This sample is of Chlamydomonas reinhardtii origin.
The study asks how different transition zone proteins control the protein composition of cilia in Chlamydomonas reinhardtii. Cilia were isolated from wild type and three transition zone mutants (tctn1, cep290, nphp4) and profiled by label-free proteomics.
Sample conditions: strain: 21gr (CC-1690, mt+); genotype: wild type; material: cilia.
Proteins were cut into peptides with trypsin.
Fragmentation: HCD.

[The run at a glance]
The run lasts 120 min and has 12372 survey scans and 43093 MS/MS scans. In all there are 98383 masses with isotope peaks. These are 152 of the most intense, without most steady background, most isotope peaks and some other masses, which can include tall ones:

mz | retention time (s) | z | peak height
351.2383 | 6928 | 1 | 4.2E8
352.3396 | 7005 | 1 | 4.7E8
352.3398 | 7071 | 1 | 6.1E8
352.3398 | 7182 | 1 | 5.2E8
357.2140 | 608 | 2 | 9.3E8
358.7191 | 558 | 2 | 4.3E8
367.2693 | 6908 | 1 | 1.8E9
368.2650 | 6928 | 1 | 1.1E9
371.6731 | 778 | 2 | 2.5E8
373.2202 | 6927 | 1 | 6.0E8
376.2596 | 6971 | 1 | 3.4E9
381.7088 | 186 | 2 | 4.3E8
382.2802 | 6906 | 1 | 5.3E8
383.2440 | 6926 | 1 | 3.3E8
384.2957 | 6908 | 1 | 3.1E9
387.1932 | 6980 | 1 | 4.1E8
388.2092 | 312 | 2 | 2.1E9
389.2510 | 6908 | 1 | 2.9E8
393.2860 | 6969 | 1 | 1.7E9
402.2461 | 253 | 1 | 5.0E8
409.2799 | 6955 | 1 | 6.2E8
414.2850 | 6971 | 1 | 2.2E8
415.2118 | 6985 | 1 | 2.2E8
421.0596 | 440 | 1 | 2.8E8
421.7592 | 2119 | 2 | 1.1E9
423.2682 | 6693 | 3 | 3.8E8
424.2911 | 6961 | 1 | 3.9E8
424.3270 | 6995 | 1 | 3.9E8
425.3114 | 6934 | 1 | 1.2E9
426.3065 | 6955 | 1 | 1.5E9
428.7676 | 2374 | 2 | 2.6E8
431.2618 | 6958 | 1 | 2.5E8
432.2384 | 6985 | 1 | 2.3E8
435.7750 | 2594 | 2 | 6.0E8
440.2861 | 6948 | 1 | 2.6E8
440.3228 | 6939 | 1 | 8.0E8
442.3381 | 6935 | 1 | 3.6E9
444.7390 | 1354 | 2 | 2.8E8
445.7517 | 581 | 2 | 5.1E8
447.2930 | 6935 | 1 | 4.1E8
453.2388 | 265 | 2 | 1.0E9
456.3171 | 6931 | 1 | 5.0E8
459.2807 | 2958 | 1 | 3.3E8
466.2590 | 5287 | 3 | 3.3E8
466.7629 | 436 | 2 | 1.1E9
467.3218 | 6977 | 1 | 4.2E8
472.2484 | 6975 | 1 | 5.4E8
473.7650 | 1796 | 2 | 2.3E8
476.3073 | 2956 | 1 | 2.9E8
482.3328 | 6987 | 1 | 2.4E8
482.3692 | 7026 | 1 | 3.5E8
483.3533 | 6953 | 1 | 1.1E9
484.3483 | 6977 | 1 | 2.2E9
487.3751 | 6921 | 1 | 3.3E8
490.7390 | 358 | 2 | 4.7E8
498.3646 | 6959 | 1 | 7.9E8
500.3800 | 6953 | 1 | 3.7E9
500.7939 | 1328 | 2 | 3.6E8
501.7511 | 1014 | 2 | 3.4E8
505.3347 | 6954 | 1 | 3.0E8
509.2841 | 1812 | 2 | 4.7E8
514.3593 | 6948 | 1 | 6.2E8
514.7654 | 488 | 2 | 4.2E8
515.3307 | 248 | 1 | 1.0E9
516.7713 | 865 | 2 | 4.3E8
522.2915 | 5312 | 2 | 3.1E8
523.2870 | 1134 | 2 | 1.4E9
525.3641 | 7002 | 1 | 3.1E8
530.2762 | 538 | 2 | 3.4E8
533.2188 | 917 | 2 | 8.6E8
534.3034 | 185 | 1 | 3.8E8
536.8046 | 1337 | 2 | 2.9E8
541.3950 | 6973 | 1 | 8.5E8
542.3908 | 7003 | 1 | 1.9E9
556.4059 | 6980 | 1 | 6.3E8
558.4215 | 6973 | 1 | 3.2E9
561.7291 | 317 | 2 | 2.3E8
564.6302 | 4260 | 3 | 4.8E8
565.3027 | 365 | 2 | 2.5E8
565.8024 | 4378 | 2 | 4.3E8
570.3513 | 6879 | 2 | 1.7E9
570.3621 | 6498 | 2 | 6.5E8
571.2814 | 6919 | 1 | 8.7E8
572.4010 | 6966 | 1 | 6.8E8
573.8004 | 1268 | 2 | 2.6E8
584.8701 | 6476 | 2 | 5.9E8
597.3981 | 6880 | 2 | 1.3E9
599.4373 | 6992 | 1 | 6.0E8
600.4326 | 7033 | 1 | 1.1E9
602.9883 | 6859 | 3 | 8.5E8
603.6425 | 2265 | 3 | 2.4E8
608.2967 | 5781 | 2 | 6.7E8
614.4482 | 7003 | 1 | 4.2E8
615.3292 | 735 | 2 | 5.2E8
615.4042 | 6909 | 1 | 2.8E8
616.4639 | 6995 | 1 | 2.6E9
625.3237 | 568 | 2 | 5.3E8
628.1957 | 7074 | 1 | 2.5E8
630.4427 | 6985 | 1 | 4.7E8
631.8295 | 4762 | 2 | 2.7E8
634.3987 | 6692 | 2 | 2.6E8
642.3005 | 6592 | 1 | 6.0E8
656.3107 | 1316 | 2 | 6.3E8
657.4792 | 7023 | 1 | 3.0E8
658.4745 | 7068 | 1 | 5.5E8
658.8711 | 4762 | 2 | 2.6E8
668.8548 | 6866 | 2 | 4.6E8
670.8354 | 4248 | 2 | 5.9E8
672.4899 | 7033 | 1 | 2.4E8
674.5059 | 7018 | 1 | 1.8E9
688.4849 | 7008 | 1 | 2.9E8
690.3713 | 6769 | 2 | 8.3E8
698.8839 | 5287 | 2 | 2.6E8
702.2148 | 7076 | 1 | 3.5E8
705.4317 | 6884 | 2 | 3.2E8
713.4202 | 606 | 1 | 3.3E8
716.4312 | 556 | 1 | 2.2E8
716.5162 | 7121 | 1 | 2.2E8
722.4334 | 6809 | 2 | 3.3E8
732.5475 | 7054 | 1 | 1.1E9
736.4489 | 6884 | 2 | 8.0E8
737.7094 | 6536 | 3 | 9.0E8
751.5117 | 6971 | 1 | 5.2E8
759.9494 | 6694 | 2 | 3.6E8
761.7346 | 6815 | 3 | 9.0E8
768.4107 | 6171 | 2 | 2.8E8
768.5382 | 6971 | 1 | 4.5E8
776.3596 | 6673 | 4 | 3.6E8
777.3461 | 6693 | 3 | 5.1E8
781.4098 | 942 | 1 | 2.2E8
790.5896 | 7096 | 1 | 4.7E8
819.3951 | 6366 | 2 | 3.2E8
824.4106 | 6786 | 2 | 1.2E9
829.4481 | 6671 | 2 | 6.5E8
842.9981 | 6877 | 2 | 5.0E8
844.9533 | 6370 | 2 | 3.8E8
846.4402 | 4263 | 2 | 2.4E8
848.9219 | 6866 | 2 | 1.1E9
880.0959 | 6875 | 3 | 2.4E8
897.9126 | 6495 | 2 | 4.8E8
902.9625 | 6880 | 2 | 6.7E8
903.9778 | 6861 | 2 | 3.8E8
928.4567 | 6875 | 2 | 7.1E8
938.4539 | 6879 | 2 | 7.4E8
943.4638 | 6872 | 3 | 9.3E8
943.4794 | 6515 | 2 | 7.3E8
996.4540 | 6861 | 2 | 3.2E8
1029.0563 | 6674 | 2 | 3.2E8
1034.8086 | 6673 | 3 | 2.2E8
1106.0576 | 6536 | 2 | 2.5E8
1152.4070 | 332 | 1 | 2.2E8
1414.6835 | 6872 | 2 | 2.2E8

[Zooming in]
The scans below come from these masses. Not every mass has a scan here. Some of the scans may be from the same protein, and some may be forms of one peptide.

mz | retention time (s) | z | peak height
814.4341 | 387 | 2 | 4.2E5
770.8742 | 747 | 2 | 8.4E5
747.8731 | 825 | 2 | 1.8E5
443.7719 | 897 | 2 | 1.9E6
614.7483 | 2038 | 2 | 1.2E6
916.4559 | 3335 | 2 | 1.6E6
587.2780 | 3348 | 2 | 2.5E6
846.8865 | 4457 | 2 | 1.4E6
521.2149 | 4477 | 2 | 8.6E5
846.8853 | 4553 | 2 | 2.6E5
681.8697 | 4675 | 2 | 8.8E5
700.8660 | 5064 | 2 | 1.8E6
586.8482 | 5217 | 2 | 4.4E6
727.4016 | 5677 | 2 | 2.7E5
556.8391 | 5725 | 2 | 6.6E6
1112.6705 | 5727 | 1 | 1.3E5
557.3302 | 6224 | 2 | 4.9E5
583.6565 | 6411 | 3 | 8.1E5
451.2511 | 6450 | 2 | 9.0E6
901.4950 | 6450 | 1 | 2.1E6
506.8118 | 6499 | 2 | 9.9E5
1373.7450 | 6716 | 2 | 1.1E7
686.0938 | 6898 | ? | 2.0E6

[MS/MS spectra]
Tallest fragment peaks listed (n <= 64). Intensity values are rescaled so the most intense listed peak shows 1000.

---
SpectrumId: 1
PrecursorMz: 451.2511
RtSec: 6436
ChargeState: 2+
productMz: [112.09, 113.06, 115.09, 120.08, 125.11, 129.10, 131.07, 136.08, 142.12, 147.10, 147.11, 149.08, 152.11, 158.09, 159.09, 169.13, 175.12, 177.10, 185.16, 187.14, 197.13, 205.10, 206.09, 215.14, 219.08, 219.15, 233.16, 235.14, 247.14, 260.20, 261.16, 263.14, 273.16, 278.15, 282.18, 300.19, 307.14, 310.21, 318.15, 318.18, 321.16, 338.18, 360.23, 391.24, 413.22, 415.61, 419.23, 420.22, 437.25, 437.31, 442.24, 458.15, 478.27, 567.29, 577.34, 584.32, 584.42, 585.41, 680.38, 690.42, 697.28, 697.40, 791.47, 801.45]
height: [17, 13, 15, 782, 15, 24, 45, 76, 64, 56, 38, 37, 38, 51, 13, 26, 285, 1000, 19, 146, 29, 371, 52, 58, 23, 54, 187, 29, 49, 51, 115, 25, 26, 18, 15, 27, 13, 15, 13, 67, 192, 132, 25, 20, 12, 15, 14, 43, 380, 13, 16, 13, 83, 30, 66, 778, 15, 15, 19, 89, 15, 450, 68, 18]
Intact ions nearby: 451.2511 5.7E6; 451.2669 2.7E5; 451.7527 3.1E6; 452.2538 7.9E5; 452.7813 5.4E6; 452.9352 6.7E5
Hits:
  GFLFVYR | very high, 99%
Protein: Uncharacterized protein (CHLRE_02g077850v5, A0A2K3E0A7)
Labelled peaks: 112.09 immonium R-NH3 | 120.08 immonium F | 136.08 immonium Y | 158.09 y1-NH3 | 175.12 y1 | 177.10 a2 | 205.10 b2 | 219.15 int FV-CO | 233.16 int FL-CO | 235.14 int VY-CO | 247.14 int FV | 261.16 int FL | 263.14 int VY | 318.18 b3 | 321.16 y2-NH3 | 338.18 y2 | 360.23 int LFV | 420.22 y3-NH3 | 437.25 y3 | 442.24 parent-H2O^2+ | 567.29 y4-NH3 | 584.32 y4 | 680.38 y5-NH3 | 697.40 y5

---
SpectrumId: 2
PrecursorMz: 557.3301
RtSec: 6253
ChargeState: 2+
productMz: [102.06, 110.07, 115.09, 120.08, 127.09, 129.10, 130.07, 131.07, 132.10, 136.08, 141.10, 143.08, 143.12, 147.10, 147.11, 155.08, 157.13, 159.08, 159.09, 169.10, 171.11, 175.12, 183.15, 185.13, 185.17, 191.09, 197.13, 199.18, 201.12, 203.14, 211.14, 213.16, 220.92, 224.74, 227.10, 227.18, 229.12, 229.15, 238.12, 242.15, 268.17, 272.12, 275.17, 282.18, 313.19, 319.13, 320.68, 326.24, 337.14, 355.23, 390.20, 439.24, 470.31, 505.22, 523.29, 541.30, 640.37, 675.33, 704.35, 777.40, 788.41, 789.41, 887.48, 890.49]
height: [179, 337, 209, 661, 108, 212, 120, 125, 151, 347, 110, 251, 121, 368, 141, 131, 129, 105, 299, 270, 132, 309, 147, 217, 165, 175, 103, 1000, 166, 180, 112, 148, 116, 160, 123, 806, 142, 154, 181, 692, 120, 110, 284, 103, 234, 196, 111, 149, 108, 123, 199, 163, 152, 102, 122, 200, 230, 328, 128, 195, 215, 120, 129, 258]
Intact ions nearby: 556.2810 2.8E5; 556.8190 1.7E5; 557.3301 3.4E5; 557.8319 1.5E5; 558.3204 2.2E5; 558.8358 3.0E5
Hits:
  ILVLGLDN[+0.9840]AGK | very high, 99%
Protein: ADP-ribosylation factor-like protein 3 (ARL3, A8ISN6)
Labelled peaks: 129.10 y1-H2O | 147.11 y1 | 199.18 a2 | 227.18 b2 | 275.17 y3 | 326.24 b3 | 390.20 y4 | 505.22 y5 | 675.33 y7 | 788.41 y8 | 887.48 y9

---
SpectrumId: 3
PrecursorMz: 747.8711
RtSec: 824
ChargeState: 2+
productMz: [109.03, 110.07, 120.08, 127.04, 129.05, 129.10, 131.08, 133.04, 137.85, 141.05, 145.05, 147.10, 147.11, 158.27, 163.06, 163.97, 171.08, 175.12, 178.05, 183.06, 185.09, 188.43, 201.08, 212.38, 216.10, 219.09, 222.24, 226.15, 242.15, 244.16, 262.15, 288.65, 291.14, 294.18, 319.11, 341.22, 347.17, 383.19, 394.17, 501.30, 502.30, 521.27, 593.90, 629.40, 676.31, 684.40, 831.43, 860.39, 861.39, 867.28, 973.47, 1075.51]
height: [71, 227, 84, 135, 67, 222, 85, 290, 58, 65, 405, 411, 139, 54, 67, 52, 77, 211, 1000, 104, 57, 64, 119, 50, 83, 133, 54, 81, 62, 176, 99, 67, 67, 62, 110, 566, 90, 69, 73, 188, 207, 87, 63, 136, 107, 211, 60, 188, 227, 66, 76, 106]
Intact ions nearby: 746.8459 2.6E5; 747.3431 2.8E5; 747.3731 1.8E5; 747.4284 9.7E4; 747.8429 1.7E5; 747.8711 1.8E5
Hits: unidentified

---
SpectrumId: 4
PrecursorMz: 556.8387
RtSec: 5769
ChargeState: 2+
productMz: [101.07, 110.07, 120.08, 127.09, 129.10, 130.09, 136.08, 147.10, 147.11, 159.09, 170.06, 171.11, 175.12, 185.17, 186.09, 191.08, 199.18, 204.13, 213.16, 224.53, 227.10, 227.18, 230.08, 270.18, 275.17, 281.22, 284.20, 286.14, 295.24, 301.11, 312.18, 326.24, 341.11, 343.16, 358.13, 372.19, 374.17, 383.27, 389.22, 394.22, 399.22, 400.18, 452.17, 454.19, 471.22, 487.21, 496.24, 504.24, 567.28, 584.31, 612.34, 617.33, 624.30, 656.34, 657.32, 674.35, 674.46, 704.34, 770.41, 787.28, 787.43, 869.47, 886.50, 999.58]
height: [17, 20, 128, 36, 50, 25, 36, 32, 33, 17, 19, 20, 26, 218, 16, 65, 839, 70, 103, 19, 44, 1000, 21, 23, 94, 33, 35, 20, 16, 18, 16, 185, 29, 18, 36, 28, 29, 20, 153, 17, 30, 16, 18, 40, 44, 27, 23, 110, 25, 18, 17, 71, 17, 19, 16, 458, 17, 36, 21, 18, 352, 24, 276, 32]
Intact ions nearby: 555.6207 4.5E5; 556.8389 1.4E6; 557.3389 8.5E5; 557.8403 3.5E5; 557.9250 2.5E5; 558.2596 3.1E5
Against scan 2, the neutral mass is about 0.98 Da lighter. Recurring here: that scan's b2, b3, y1 and y3. Shifted by that mass: that scan's y4 to 389.22, y5 to 504.24, y7 to 674.35, y8 to 787.43, y9 to 886.50.
Hits:
  ILVLGLDNAGK | very high, 99%
Protein: ADP-ribosylation factor-like protein 3 (ARL3, A8ISN6)
Labelled peaks: 129.10 y1-H2O | 130.09 y1-NH3 | 147.11 y1 | 171.11 int LG | 185.17 int LV-CO | 186.09 int NA | 199.18 a2 | 204.13 y2 | 213.16 int LV | 227.18 b2 | 230.08 int DN | 270.18 int VLG | 275.17 y3 | 284.20 int LGL | 286.14 int GLD | 301.11 int DNA | 326.24 b3 | 343.16 int LDN | 358.13 int DNAG | 372.19 y4-NH3 | 383.27 int LVLG | 389.22 y4 | 394.22 y8^2+ | 400.18 int GLDN | 487.21 y5-NH3 | 504.24 y5 | 617.33 y6 | 656.34 y7-H2O | 657.32 y7-NH3 | 674.35 y7 | 787.43 y8 | 869.47 y9-NH3 | 886.50 y9 | 999.58 y10

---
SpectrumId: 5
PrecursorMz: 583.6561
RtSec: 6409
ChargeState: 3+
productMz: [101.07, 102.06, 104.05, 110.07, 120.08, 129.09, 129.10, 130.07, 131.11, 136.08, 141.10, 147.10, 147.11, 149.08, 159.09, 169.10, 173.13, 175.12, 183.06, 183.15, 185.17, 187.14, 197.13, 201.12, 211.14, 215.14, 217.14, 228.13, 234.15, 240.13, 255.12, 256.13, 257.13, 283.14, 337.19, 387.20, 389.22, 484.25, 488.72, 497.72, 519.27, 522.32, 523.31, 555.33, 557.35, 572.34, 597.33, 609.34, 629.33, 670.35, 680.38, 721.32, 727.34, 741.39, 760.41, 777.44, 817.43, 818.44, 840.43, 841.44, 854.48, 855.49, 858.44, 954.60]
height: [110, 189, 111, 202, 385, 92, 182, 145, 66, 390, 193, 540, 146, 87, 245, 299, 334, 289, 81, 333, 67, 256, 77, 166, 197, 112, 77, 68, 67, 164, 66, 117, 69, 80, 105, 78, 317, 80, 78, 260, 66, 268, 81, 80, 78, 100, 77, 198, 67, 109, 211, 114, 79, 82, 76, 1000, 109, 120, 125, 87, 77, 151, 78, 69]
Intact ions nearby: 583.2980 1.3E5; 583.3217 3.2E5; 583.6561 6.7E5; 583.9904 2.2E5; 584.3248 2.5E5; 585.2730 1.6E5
Hits:
  LPPAAFSSSLPASPHLR via the M+1 peak | very high, 99%
Protein: Uncharacterized protein (CHLRE_03g151150v5, A0A2K3DVQ4)
Labelled peaks: 110.07 immonium H | 120.08 immonium F | 175.12 y1 | 183.15 a2 | 211.14 b2 | 240.13 int PAA | 256.13 int PAS | 337.19 int PPAA | 387.20 int PAAF | 389.22 y7^2+ | 522.32 y4 | 609.34 y5 | 680.38 y6 | 760.41 y7-NH3 | 777.44 y7 | 840.43 b9-H2O | 858.44 b9

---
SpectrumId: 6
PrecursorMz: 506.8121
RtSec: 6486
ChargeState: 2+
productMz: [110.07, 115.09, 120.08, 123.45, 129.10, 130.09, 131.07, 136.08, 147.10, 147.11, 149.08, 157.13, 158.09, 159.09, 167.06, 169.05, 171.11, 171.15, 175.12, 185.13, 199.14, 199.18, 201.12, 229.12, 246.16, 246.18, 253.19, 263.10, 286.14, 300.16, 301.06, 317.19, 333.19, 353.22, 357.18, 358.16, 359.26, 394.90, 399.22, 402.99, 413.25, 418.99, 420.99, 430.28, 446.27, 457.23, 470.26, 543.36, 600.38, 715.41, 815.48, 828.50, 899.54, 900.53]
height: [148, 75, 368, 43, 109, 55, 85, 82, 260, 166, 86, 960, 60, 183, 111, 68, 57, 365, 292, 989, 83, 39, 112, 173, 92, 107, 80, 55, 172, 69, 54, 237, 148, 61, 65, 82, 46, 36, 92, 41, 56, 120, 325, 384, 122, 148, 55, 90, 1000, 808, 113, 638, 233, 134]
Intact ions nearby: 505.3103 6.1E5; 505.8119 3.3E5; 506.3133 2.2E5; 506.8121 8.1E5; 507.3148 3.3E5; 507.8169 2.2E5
Hits:
  LALDGLIAAR | very high, 99%
Protein: Uncharacterized protein (CHLRE_03g151150v5, A0A2K3DVQ4)
Labelled peaks: 157.13 a2 | 158.09 y1-NH3 | 171.11 int GL | 175.12 y1 | 185.13 b2 | 201.12 int LD-CO | 229.12 int LD | 246.16 y2 | 286.14 int LDG | 317.19 y3 | 357.18 int ALDG | 399.22 int LDGL | 413.25 y4-NH3 | 430.28 y4 | 470.26 b5 | 543.36 y5 | 600.38 y6 | 715.41 y7 | 828.50 y8 | 899.54 y9

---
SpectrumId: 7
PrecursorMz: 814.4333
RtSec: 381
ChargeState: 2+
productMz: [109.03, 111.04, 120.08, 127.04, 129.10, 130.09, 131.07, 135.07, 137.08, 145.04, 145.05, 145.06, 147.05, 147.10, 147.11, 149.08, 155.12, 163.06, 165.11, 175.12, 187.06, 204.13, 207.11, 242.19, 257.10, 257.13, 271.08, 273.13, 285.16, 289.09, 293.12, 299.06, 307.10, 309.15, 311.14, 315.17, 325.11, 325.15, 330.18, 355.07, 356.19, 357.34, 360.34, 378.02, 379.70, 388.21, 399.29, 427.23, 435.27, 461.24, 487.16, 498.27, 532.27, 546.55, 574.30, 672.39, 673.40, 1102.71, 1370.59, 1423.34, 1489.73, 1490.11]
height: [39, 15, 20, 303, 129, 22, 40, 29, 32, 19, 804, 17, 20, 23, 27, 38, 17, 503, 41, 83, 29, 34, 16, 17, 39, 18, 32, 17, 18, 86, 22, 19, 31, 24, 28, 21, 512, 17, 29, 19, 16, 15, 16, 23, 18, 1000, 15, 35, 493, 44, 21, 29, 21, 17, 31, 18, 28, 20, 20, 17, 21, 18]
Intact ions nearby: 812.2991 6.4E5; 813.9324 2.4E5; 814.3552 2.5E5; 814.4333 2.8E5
Hits:
  KLAAQQQAQQAQEGK via the M+1 peak | moderate, 75%
Protein: Uncharacterized protein (CHLRE_16g656200v5, A0A2K3CT72), if the peptide is right
Labelled peaks: 129.10 y1-H2O | 130.09 y1-NH3 | 147.11 y1 | 204.13 y2 | 242.19 b2 | 315.17 y3-H2O | 461.24 y4 | 532.27 y5

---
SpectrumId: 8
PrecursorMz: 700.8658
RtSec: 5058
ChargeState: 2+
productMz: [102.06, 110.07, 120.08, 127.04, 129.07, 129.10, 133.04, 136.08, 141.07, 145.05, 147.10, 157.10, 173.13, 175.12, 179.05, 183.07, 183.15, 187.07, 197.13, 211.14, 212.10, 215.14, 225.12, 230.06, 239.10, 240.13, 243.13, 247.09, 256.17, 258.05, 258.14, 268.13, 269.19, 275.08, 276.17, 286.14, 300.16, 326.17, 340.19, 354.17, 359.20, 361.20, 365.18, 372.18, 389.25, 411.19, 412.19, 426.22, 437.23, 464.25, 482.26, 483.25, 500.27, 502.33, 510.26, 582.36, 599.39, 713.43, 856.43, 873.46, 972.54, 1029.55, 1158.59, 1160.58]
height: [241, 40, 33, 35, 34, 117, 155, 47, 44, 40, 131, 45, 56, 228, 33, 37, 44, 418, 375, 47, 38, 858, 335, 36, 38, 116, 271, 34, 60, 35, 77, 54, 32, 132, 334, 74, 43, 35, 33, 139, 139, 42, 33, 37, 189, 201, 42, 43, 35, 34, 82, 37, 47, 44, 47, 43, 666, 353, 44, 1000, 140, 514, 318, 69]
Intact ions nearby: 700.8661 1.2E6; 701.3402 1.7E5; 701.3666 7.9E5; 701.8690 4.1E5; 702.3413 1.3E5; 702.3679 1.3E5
Hits:
  ELEGVC[+57.0215]NPIITR | very high, 99%
Protein: a variant or close relative of Heat shock 70 kDa protein (HSP70, P25840)
Labelled peaks: 102.06 a1 | 129.10 int GV-CO | 133.04 immonium C(cam) | 157.10 int GV | 175.12 y1 | 183.15 int PI-CO | 187.07 int EG | 211.14 int PI | 212.10 int NP | 215.14 a2 | 225.12 b2-H2O | 243.13 b2 | 247.09 int C[+57.0215]N-CO | 268.13 int EGV-H2O | 275.08 int C[+57.0215]N | 276.17 y2 | 286.14 int EGV | 300.16 int LEG | 354.17 b3-H2O | 372.18 b3 | 389.25 y3 | 411.19 b4-H2O | 437.23 y7^2+ | 502.33 y4 | 510.26 b5-H2O | 582.36 y5-NH3 | 599.39 y5 | 713.43 y6 | 856.43 y7-NH3 | 873.46 y7 | 972.54 y8 | 1029.55 y9 | 1158.59 y10

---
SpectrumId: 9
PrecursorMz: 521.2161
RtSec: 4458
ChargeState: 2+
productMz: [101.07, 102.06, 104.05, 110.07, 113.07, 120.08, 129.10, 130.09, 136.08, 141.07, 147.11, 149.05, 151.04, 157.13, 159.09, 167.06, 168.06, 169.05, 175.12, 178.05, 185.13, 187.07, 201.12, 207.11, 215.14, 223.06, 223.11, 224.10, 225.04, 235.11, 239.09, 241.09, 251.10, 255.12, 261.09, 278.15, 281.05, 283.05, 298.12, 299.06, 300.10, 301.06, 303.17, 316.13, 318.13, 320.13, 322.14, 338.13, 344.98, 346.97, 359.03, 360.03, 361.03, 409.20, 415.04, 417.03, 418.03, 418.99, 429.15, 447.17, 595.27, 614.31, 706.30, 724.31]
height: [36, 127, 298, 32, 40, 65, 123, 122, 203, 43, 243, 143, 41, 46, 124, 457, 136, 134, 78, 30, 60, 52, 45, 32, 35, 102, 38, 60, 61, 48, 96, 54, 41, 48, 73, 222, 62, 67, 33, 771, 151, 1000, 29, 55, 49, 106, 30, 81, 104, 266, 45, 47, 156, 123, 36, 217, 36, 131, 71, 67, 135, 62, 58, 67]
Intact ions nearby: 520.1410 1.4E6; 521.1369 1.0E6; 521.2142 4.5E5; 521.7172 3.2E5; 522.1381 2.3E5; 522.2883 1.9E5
Hits:
  EGMEWMMK | very high, 99%
Protein: ADP-ribosylation factor-like protein 3 (ARL3, A8ISN6)
Labelled peaks: 102.06 a1 | 104.05 immonium M | 129.10 y1-H2O | 130.09 y1-NH3 | 147.11 y1 | 159.09 immonium W | 187.07 b2 | 278.15 y2 | 300.10 b3-H2O | 409.20 y3 | 447.17 int MEW | 595.27 y4 | 706.30 y5-H2O | 724.31 y5

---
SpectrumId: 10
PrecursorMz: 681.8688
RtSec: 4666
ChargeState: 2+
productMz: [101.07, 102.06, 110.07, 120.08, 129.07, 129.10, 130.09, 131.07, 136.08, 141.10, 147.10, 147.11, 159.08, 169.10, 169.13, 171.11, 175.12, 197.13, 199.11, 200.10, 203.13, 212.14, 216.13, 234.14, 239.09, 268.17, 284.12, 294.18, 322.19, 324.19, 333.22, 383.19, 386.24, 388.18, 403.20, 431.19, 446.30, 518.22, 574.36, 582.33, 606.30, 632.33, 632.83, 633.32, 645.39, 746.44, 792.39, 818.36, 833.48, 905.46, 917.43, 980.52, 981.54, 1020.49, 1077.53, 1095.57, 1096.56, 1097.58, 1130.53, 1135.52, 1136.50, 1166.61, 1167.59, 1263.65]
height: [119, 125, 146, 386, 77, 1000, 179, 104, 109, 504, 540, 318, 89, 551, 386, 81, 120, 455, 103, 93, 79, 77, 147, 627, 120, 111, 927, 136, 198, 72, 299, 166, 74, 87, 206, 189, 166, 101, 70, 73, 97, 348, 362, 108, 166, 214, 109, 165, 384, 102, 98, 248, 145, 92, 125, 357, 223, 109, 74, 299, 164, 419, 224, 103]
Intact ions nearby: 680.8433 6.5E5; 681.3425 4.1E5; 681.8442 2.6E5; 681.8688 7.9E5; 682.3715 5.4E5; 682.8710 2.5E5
Hits:
  VPADFSTAQIVSK | very high, 99%
Protein: Uncharacterized protein (CHLRE_16g656200v5, A0A2K3CT72)
Labelled peaks: 101.07 immonium Q | 120.08 immonium F | 129.10 y1-H2O | 130.09 y1-NH3 | 147.11 y1 | 169.13 a2 | 197.13 b2 | 216.13 y2-H2O | 234.14 y2 | 268.17 b3 | 284.12 int PAD | 333.22 y3 | 383.19 b4 | 388.18 int STAQ | 431.19 int PADF | 446.30 y4 | 518.22 int PADFS | 574.36 y5 | 632.33 y12^2+ | 632.83 y12^2+ M+1 | 645.39 y6 | 746.44 y7 | 833.48 y8 | 917.43 b9 | 1095.57 y10 | 1166.61 y11 | 1263.65 y12

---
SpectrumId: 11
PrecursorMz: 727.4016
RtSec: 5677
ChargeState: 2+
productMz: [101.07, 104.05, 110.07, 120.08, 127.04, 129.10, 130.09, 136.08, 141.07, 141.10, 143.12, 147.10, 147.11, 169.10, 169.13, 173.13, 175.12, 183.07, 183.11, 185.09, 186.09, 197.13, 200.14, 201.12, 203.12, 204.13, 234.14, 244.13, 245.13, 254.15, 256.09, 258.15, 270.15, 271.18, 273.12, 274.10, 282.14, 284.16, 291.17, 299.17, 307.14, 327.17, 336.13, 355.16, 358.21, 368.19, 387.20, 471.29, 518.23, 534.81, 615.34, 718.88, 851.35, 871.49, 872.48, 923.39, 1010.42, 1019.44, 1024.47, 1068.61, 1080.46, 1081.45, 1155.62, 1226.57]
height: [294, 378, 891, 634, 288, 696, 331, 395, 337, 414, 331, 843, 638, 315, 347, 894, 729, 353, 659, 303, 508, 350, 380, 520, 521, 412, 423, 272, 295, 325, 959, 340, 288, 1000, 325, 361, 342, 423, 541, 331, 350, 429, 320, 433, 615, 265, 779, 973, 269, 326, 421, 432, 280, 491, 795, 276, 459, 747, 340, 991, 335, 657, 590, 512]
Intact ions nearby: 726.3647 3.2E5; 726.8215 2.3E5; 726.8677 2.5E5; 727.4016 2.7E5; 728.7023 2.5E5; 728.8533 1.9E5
Hits:
  GAGLSPVGSIGSPGGLK | high, 90%
Protein: Uncharacterized protein (CHLRE_12g561500v5, A8JHN0)
Labelled peaks: 101.07 a2 | 129.10 y1-H2O | 130.09 y1-NH3 | 147.11 y1 | 186.09 b3 | 244.13 int VGS | 254.15 int PVG | 258.15 int GLS | 271.18 a4 | 284.16 int SPV | 299.17 b4 | 368.19 b5-H2O | 471.29 y5 | 534.81 y12^2+ | 615.34 y7 | 872.48 y10 | 1068.61 y12

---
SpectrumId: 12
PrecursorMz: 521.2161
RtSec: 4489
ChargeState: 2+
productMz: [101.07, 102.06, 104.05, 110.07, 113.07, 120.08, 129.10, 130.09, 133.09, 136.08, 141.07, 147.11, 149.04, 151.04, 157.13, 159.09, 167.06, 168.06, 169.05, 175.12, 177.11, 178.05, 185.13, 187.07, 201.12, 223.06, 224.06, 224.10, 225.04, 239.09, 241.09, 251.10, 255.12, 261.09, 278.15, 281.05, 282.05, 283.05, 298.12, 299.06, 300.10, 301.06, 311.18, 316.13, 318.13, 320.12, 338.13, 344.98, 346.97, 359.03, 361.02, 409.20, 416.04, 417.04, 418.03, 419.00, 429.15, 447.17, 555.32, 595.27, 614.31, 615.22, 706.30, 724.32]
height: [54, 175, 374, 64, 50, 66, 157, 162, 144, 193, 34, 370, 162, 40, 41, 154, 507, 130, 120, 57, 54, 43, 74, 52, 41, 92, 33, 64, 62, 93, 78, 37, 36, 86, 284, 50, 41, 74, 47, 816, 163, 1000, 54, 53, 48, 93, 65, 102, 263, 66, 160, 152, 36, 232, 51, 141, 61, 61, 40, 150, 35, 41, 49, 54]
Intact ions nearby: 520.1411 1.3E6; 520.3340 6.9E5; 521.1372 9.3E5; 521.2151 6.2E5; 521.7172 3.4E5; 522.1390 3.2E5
The same precursor as scan 9. The peaks in common include scan 9's b2, y1, y2, y3, y4 and y5.
Hits:
  EGMEWMMK | very high, 99%
Protein: ADP-ribosylation factor-like protein 3 (ARL3, A8ISN6)
Labelled peaks: 102.06 a1 | 104.05 immonium M | 129.10 y1-H2O | 130.09 y1-NH3 | 147.11 y1 | 159.09 immonium W | 187.07 b2 | 278.15 y2 | 300.10 b3-H2O | 409.20 y3 | 429.15 b4-H2O | 447.17 int MEW | 595.27 y4 | 615.22 b5-H2O | 706.30 y5-H2O | 724.32 y5

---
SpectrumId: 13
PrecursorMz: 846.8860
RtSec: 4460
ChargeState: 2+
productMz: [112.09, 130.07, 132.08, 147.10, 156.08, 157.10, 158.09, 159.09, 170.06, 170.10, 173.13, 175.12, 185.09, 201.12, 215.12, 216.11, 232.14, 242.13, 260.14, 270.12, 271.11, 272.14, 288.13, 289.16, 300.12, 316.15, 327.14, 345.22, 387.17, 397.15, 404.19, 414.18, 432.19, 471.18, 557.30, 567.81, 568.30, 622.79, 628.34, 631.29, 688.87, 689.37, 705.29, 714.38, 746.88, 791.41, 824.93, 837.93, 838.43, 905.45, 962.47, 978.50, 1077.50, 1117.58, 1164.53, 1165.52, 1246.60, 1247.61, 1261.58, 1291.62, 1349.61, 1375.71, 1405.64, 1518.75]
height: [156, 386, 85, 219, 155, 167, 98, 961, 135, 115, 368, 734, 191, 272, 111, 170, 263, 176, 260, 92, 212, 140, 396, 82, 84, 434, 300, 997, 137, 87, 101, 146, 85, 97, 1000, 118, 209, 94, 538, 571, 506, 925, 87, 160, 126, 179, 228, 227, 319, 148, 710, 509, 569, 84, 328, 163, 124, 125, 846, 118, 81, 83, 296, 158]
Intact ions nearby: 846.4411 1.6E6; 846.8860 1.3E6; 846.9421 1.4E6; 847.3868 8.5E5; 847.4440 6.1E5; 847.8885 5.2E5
Hits:
  WTGSPSN[+0.9840]GNYAPDLGR | very high, 99%
Protein: Uncharacterized protein (CHLRE_02g077850v5, A0A2K3E0A7)
Labelled peaks: 112.09 immonium R-NH3 | 157.10 int SP-CO | 158.09 y1-NH3 | 159.09 immonium W | 175.12 y1 | 185.09 int SP | 215.12 y2-NH3 | 232.14 y2 | 260.14 a2 | 270.12 b2-H2O | 288.13 b2 | 300.12 int PSN[+0.9840] | 327.14 b3-H2O | 345.22 y3 | 404.19 a4 | 414.18 b4-H2O | 432.19 b4 | 471.18 int PSN[+0.9840]GN | 557.30 y5 | 628.34 y6 | 631.29 y12^2+ | 791.41 y7 | 905.45 y8 | 962.47 y9 | 1077.50 y10 | 1164.53 y11 | 1261.58 y12 | 1405.64 y14

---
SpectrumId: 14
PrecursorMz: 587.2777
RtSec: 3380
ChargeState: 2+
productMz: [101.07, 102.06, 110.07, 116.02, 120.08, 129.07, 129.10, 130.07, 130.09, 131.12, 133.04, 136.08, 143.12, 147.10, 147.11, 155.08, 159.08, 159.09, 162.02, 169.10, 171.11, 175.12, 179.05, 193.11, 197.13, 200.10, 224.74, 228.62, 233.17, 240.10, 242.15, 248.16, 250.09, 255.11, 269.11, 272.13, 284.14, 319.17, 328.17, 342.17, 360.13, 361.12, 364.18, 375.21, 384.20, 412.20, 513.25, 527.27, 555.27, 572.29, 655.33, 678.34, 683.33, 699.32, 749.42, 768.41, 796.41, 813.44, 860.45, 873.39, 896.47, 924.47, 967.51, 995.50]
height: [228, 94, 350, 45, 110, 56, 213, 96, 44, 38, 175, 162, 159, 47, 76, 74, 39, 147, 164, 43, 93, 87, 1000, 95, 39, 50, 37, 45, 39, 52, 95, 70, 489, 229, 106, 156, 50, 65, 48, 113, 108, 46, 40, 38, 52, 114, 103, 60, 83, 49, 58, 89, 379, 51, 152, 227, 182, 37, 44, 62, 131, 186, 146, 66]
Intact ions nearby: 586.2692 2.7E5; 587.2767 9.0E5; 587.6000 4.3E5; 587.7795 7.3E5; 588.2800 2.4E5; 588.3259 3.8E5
Hits:
  DRPWQIQAC[+57.0215] | very high, 99%
Protein: ADP-ribosylation factor-like protein 3 (ARL3, A8ISN6)
Labelled peaks: 101.07 immonium Q | 133.04 immonium C(cam) | 159.09 immonium W | 179.05 y1 | 250.09 y2 | 255.11 b2-NH3 | 272.13 b2 | 342.17 b5^2+ | 360.13 y3-H2O | 361.12 y3-NH3 | 412.20 int PWQ | 527.27 a4 | 555.27 b4 | 655.33 a5 | 683.33 b5 | 768.41 a6 | 796.41 b6 | 896.47 a7 | 924.47 b7 | 967.51 a8 | 995.50 b8

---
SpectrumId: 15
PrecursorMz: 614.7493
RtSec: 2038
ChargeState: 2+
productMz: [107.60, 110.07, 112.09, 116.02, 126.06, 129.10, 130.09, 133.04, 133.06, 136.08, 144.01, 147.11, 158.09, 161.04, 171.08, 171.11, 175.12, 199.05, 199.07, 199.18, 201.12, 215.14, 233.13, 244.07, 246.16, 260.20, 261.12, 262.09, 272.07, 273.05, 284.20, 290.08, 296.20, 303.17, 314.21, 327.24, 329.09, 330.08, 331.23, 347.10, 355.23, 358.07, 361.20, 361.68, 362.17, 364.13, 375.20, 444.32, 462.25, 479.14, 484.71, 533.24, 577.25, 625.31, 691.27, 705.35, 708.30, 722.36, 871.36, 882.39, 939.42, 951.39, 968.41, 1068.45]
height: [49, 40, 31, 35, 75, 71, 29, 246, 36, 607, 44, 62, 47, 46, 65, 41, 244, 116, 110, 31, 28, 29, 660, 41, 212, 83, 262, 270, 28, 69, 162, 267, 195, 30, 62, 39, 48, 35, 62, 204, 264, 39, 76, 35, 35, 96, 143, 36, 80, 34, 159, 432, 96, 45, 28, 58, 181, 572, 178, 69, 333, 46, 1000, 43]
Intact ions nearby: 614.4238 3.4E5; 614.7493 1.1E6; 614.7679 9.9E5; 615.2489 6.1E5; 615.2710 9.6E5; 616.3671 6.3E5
Hits:
  C[+57.0215]EGC[+57.0215]PYTWR | very high, 99%
Protein: Uncharacterized protein (CHLRE_02g077850v5, A0A2K3E0A7)
Labelled peaks: 112.09 immonium R-NH3 | 133.04 a1 | 136.08 immonium Y | 158.09 y1-NH3 | 175.12 y1 | 262.09 a2 | 272.07 b2-H2O | 290.08 b2 | 329.09 b3-H2O | 347.10 b3 | 361.20 y2 | 361.68 y5^2+ | 362.17 int PYT | 462.25 y3 | 625.31 y4 | 722.36 y5 | 882.39 y6 | 939.42 y7
Apparently also in the isolation window: YPPYMSDEAR [z=2] - 246.16 y2 | 261.12 b2 | 375.20 y3 | 577.25 y5 | 708.30 y6 | 871.36 y7 | 968.41 y8

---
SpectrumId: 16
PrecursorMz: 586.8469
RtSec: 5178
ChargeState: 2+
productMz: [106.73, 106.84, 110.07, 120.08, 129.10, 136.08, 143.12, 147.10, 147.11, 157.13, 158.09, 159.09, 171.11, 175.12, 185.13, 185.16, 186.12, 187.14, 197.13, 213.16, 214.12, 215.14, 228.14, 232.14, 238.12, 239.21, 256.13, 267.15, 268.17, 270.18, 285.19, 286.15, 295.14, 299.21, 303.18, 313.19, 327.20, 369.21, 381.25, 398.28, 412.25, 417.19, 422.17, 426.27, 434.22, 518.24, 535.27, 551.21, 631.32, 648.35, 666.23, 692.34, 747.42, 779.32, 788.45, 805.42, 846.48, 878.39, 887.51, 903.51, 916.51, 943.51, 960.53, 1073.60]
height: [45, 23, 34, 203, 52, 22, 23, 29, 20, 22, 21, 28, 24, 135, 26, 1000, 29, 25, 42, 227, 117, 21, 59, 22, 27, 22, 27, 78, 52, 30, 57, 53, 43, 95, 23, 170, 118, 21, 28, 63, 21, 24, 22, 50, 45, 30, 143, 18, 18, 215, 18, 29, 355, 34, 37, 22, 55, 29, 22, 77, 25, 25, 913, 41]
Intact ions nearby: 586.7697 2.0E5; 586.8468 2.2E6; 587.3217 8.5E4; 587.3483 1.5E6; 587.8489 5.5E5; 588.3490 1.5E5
Hits:
  VIGGVVITMQR | very high, 99%
Protein: Uncharacterized protein (CHLRE_02g077850v5, A0A2K3E0A7)
Labelled peaks: 143.12 int IG-CO | 158.09 y1-NH3 | 171.11 int IG | 175.12 y1 | 185.16 a2 | 187.14 int IT-CO | 197.13 int IT-H2O | 213.16 b2 | 214.12 int GGV | 215.14 int IT | 228.14 int IGG | 270.18 b3 | 286.15 y2-NH3 | 299.21 a4 | 303.18 y2 | 313.19 int GGVV | 327.20 b4 | 398.28 a5 | 417.19 y3-NH3 | 426.27 b5 | 434.22 y3 | 518.24 y4-NH3 | 535.27 y4 | 631.32 y5-NH3 | 648.35 y5 | 747.42 y6 | 846.48 y7 | 903.51 y8 | 943.51 y9-NH3 | 960.53 y9

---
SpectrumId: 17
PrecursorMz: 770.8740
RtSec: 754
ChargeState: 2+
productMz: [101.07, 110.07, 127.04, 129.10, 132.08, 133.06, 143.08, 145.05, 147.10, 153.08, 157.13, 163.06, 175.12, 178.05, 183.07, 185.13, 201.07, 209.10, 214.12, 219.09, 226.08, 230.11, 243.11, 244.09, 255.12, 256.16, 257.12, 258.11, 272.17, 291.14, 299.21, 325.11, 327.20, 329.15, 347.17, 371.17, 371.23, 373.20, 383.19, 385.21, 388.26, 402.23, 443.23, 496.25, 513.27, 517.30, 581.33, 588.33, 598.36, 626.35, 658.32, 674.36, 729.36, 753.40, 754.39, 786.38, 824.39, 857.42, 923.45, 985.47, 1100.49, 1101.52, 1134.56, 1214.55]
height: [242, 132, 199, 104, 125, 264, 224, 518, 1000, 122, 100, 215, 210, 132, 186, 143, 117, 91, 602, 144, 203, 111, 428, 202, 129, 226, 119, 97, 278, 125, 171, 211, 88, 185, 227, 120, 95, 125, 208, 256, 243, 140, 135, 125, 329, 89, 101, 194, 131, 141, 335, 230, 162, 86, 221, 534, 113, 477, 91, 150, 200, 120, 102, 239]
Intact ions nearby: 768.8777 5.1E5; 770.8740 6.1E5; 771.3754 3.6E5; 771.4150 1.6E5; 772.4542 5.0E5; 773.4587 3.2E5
Hits:
  AAALNDQAGAGSAGGGPR | high, 90%
Protein: Uncharacterized protein (CHLRE_03g151150v5, A0A2K3DVQ4)
Labelled peaks: 101.07 immonium Q | 143.08 b2 | 175.12 y1 | 214.12 b3 | 243.11 int AGGG | 256.16 int AAL | 257.12 int QAG | 272.17 y2 | 299.21 a4 | 327.20 b4 | 443.23 y5 | 658.32 y8 | 729.36 y9 | 786.38 y10 | 857.42 y11 | 985.47 y12 | 1100.49 y13 | 1214.55 y14

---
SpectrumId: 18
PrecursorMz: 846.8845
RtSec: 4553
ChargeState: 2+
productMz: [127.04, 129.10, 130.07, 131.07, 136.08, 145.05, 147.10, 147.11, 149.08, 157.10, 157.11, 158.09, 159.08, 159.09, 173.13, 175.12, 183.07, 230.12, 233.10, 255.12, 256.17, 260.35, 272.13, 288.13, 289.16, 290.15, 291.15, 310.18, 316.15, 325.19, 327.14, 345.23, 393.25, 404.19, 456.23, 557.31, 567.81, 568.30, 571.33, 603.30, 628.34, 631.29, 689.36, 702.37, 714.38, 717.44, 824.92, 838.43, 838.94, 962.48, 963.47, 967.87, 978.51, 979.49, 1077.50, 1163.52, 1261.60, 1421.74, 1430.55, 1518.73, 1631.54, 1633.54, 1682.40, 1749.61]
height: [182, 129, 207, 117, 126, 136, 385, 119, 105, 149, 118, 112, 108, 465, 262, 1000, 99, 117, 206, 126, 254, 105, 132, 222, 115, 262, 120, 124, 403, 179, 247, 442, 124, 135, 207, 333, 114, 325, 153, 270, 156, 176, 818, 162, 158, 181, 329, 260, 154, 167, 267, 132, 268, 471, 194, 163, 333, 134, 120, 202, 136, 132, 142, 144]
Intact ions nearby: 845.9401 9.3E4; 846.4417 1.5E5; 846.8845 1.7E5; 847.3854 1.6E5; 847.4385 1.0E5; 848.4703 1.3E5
Same precursor as scan 13, but 2 min later. Recurring here: scan 13's y1, y3, y5, y6, y9, y10, y12 and y12^2+.
Hits:
  WTGSPSN[+0.9840]GNYAPDLGR | high, 95%
Protein: Uncharacterized protein (CHLRE_02g077850v5, A0A2K3E0A7)
Labelled peaks: 136.08 immonium Y | 157.11 y1-H2O | 158.09 y1-NH3 | 159.09 immonium W | 175.12 y1 | 288.13 b2 | 327.14 b3-H2O | 345.23 y3 | 557.31 y5 | 628.34 y6 | 631.29 y12^2+ | 962.48 y9 | 1077.50 y10 | 1261.60 y12

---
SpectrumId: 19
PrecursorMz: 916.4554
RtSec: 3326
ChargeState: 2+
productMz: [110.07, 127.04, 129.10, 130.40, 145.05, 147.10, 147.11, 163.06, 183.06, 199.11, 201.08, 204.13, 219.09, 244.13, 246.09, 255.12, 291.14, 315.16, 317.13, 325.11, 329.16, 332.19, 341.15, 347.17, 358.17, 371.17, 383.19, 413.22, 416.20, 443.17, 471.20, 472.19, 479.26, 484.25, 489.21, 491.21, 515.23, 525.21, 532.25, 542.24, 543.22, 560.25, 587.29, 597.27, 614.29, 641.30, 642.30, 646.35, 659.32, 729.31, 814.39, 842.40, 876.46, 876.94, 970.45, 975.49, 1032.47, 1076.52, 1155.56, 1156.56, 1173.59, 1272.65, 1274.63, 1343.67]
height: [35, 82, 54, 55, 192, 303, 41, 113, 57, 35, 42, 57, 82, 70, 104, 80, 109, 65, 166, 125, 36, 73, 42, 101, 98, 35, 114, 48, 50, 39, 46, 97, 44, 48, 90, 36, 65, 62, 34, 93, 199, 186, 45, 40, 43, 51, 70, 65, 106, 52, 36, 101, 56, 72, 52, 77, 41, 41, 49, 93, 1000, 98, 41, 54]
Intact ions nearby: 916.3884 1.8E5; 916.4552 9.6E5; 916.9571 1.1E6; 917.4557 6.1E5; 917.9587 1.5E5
Hits:
  SGVNMAVPTGGSQSNIQGK | very high, 99%
Protein: Uncharacterized protein (CHLRE_02g077850v5, A0A2K3E0A7)
Labelled peaks: 129.10 y1-H2O | 147.11 y1 | 199.11 int PT | 204.13 y2 | 244.13 b3 | 246.09 int NM | 315.16 y3-NH3 | 317.13 int NMA | 332.19 y3 | 341.15 b4-NH3 | 358.17 b4 | 413.22 int NIQG | 416.20 int VNMA | 471.20 b5-H2O | 472.19 b5-NH3 | 489.21 b5 | 532.25 a6 | 542.24 b6-H2O | 543.22 b6-NH3 | 560.25 b6 | 587.29 y12^2+ | 641.30 b7-H2O | 642.30 b7-NH3 | 646.35 y6 | 659.32 b7 | 975.49 y10 | 1076.52 y11 | 1155.56 y12-H2O | 1156.56 y12-NH3 | 1173.59 y12 | 1272.65 y13 | 1343.67 y14

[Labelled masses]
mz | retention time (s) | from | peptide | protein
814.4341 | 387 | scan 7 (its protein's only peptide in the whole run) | KLAAQQQAQQAQEGK via the M+1 peak (uncertain) | Uncharacterized protein (A0A2K3CT72), if the peptide is right (rests on one peptide)
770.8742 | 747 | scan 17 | AAALNDQAGAGSAGGGPR | Uncharacterized protein (A0A2K3DVQ4)
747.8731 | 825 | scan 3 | unknown | -
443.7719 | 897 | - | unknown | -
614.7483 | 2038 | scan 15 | C[+57.0215]EGC[+57.0215]PYTWR | Uncharacterized protein (A0A2K3E0A7)
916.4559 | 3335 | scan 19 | SGVNMAVPTGGSQSNIQGK | Uncharacterized protein (A0A2K3E0A7)
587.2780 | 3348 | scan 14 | DRPWQIQAC[+57.0215] | ARL3
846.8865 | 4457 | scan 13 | WTGSPSN[+0.9840]GNYAPDLGR | Uncharacterized protein (A0A2K3E0A7)
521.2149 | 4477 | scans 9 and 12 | EGMEWMMK | ARL3
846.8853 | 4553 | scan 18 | WTGSPSN[+0.9840]GNYAPDLGR | Uncharacterized protein (A0A2K3E0A7)
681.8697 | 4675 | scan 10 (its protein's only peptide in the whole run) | VPADFSTAQIVSK | Uncharacterized protein (A0A2K3CT72) (rests on one peptide)
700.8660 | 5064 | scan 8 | ELEGVC[+57.0215]NPIITR | a variant or close relative of HSP70
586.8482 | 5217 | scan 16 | VIGGVVITMQR | Uncharacterized protein (A0A2K3E0A7)
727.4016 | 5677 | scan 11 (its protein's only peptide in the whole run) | GAGLSPVGSIGSPGGLK | Uncharacterized protein (A8JHN0) (rests on one peptide)
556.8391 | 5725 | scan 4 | ILVLGLDNAGK | ARL3
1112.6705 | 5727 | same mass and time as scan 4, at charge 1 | ILVLGLDNAGK | ARL3
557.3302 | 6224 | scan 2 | ILVLGLDN[+0.9840]AGK | ARL3
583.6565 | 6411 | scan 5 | LPPAAFSSSLPASPHLR via the M+1 peak | Uncharacterized protein (A0A2K3DVQ4)
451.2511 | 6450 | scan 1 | GFLFVYR | Uncharacterized protein (A0A2K3E0A7)
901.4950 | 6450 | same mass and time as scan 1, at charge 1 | GFLFVYR | Uncharacterized protein (A0A2K3E0A7)
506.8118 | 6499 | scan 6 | LALDGLIAAR | Uncharacterized protein (A0A2K3DVQ4)
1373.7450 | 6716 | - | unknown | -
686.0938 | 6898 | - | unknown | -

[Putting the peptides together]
- Scans 1, 13, 15, 16, 18 and 19: 5 peptides of Uncharacterized protein (CHLRE_02g077850v5, A0A2K3E0A7). These scans cover residues 389-395, 625-633, 672-687, 712-730 and 735-745 of its 783 residues.
- Scans 2, 4, 9, 12 and 14: 3 peptides of ADP-ribosylation factor-like protein 3 (ARL3, A8ISN6). These scans cover residues 19-29, 149-157 and 167-174 of its 177 residues.
- Scans 5, 6 and 17: 3 peptides of Uncharacterized protein (CHLRE_03g151150v5, A0A2K3DVQ4). These scans cover residues 317-344 and 1328-1344 of its 1595 residues.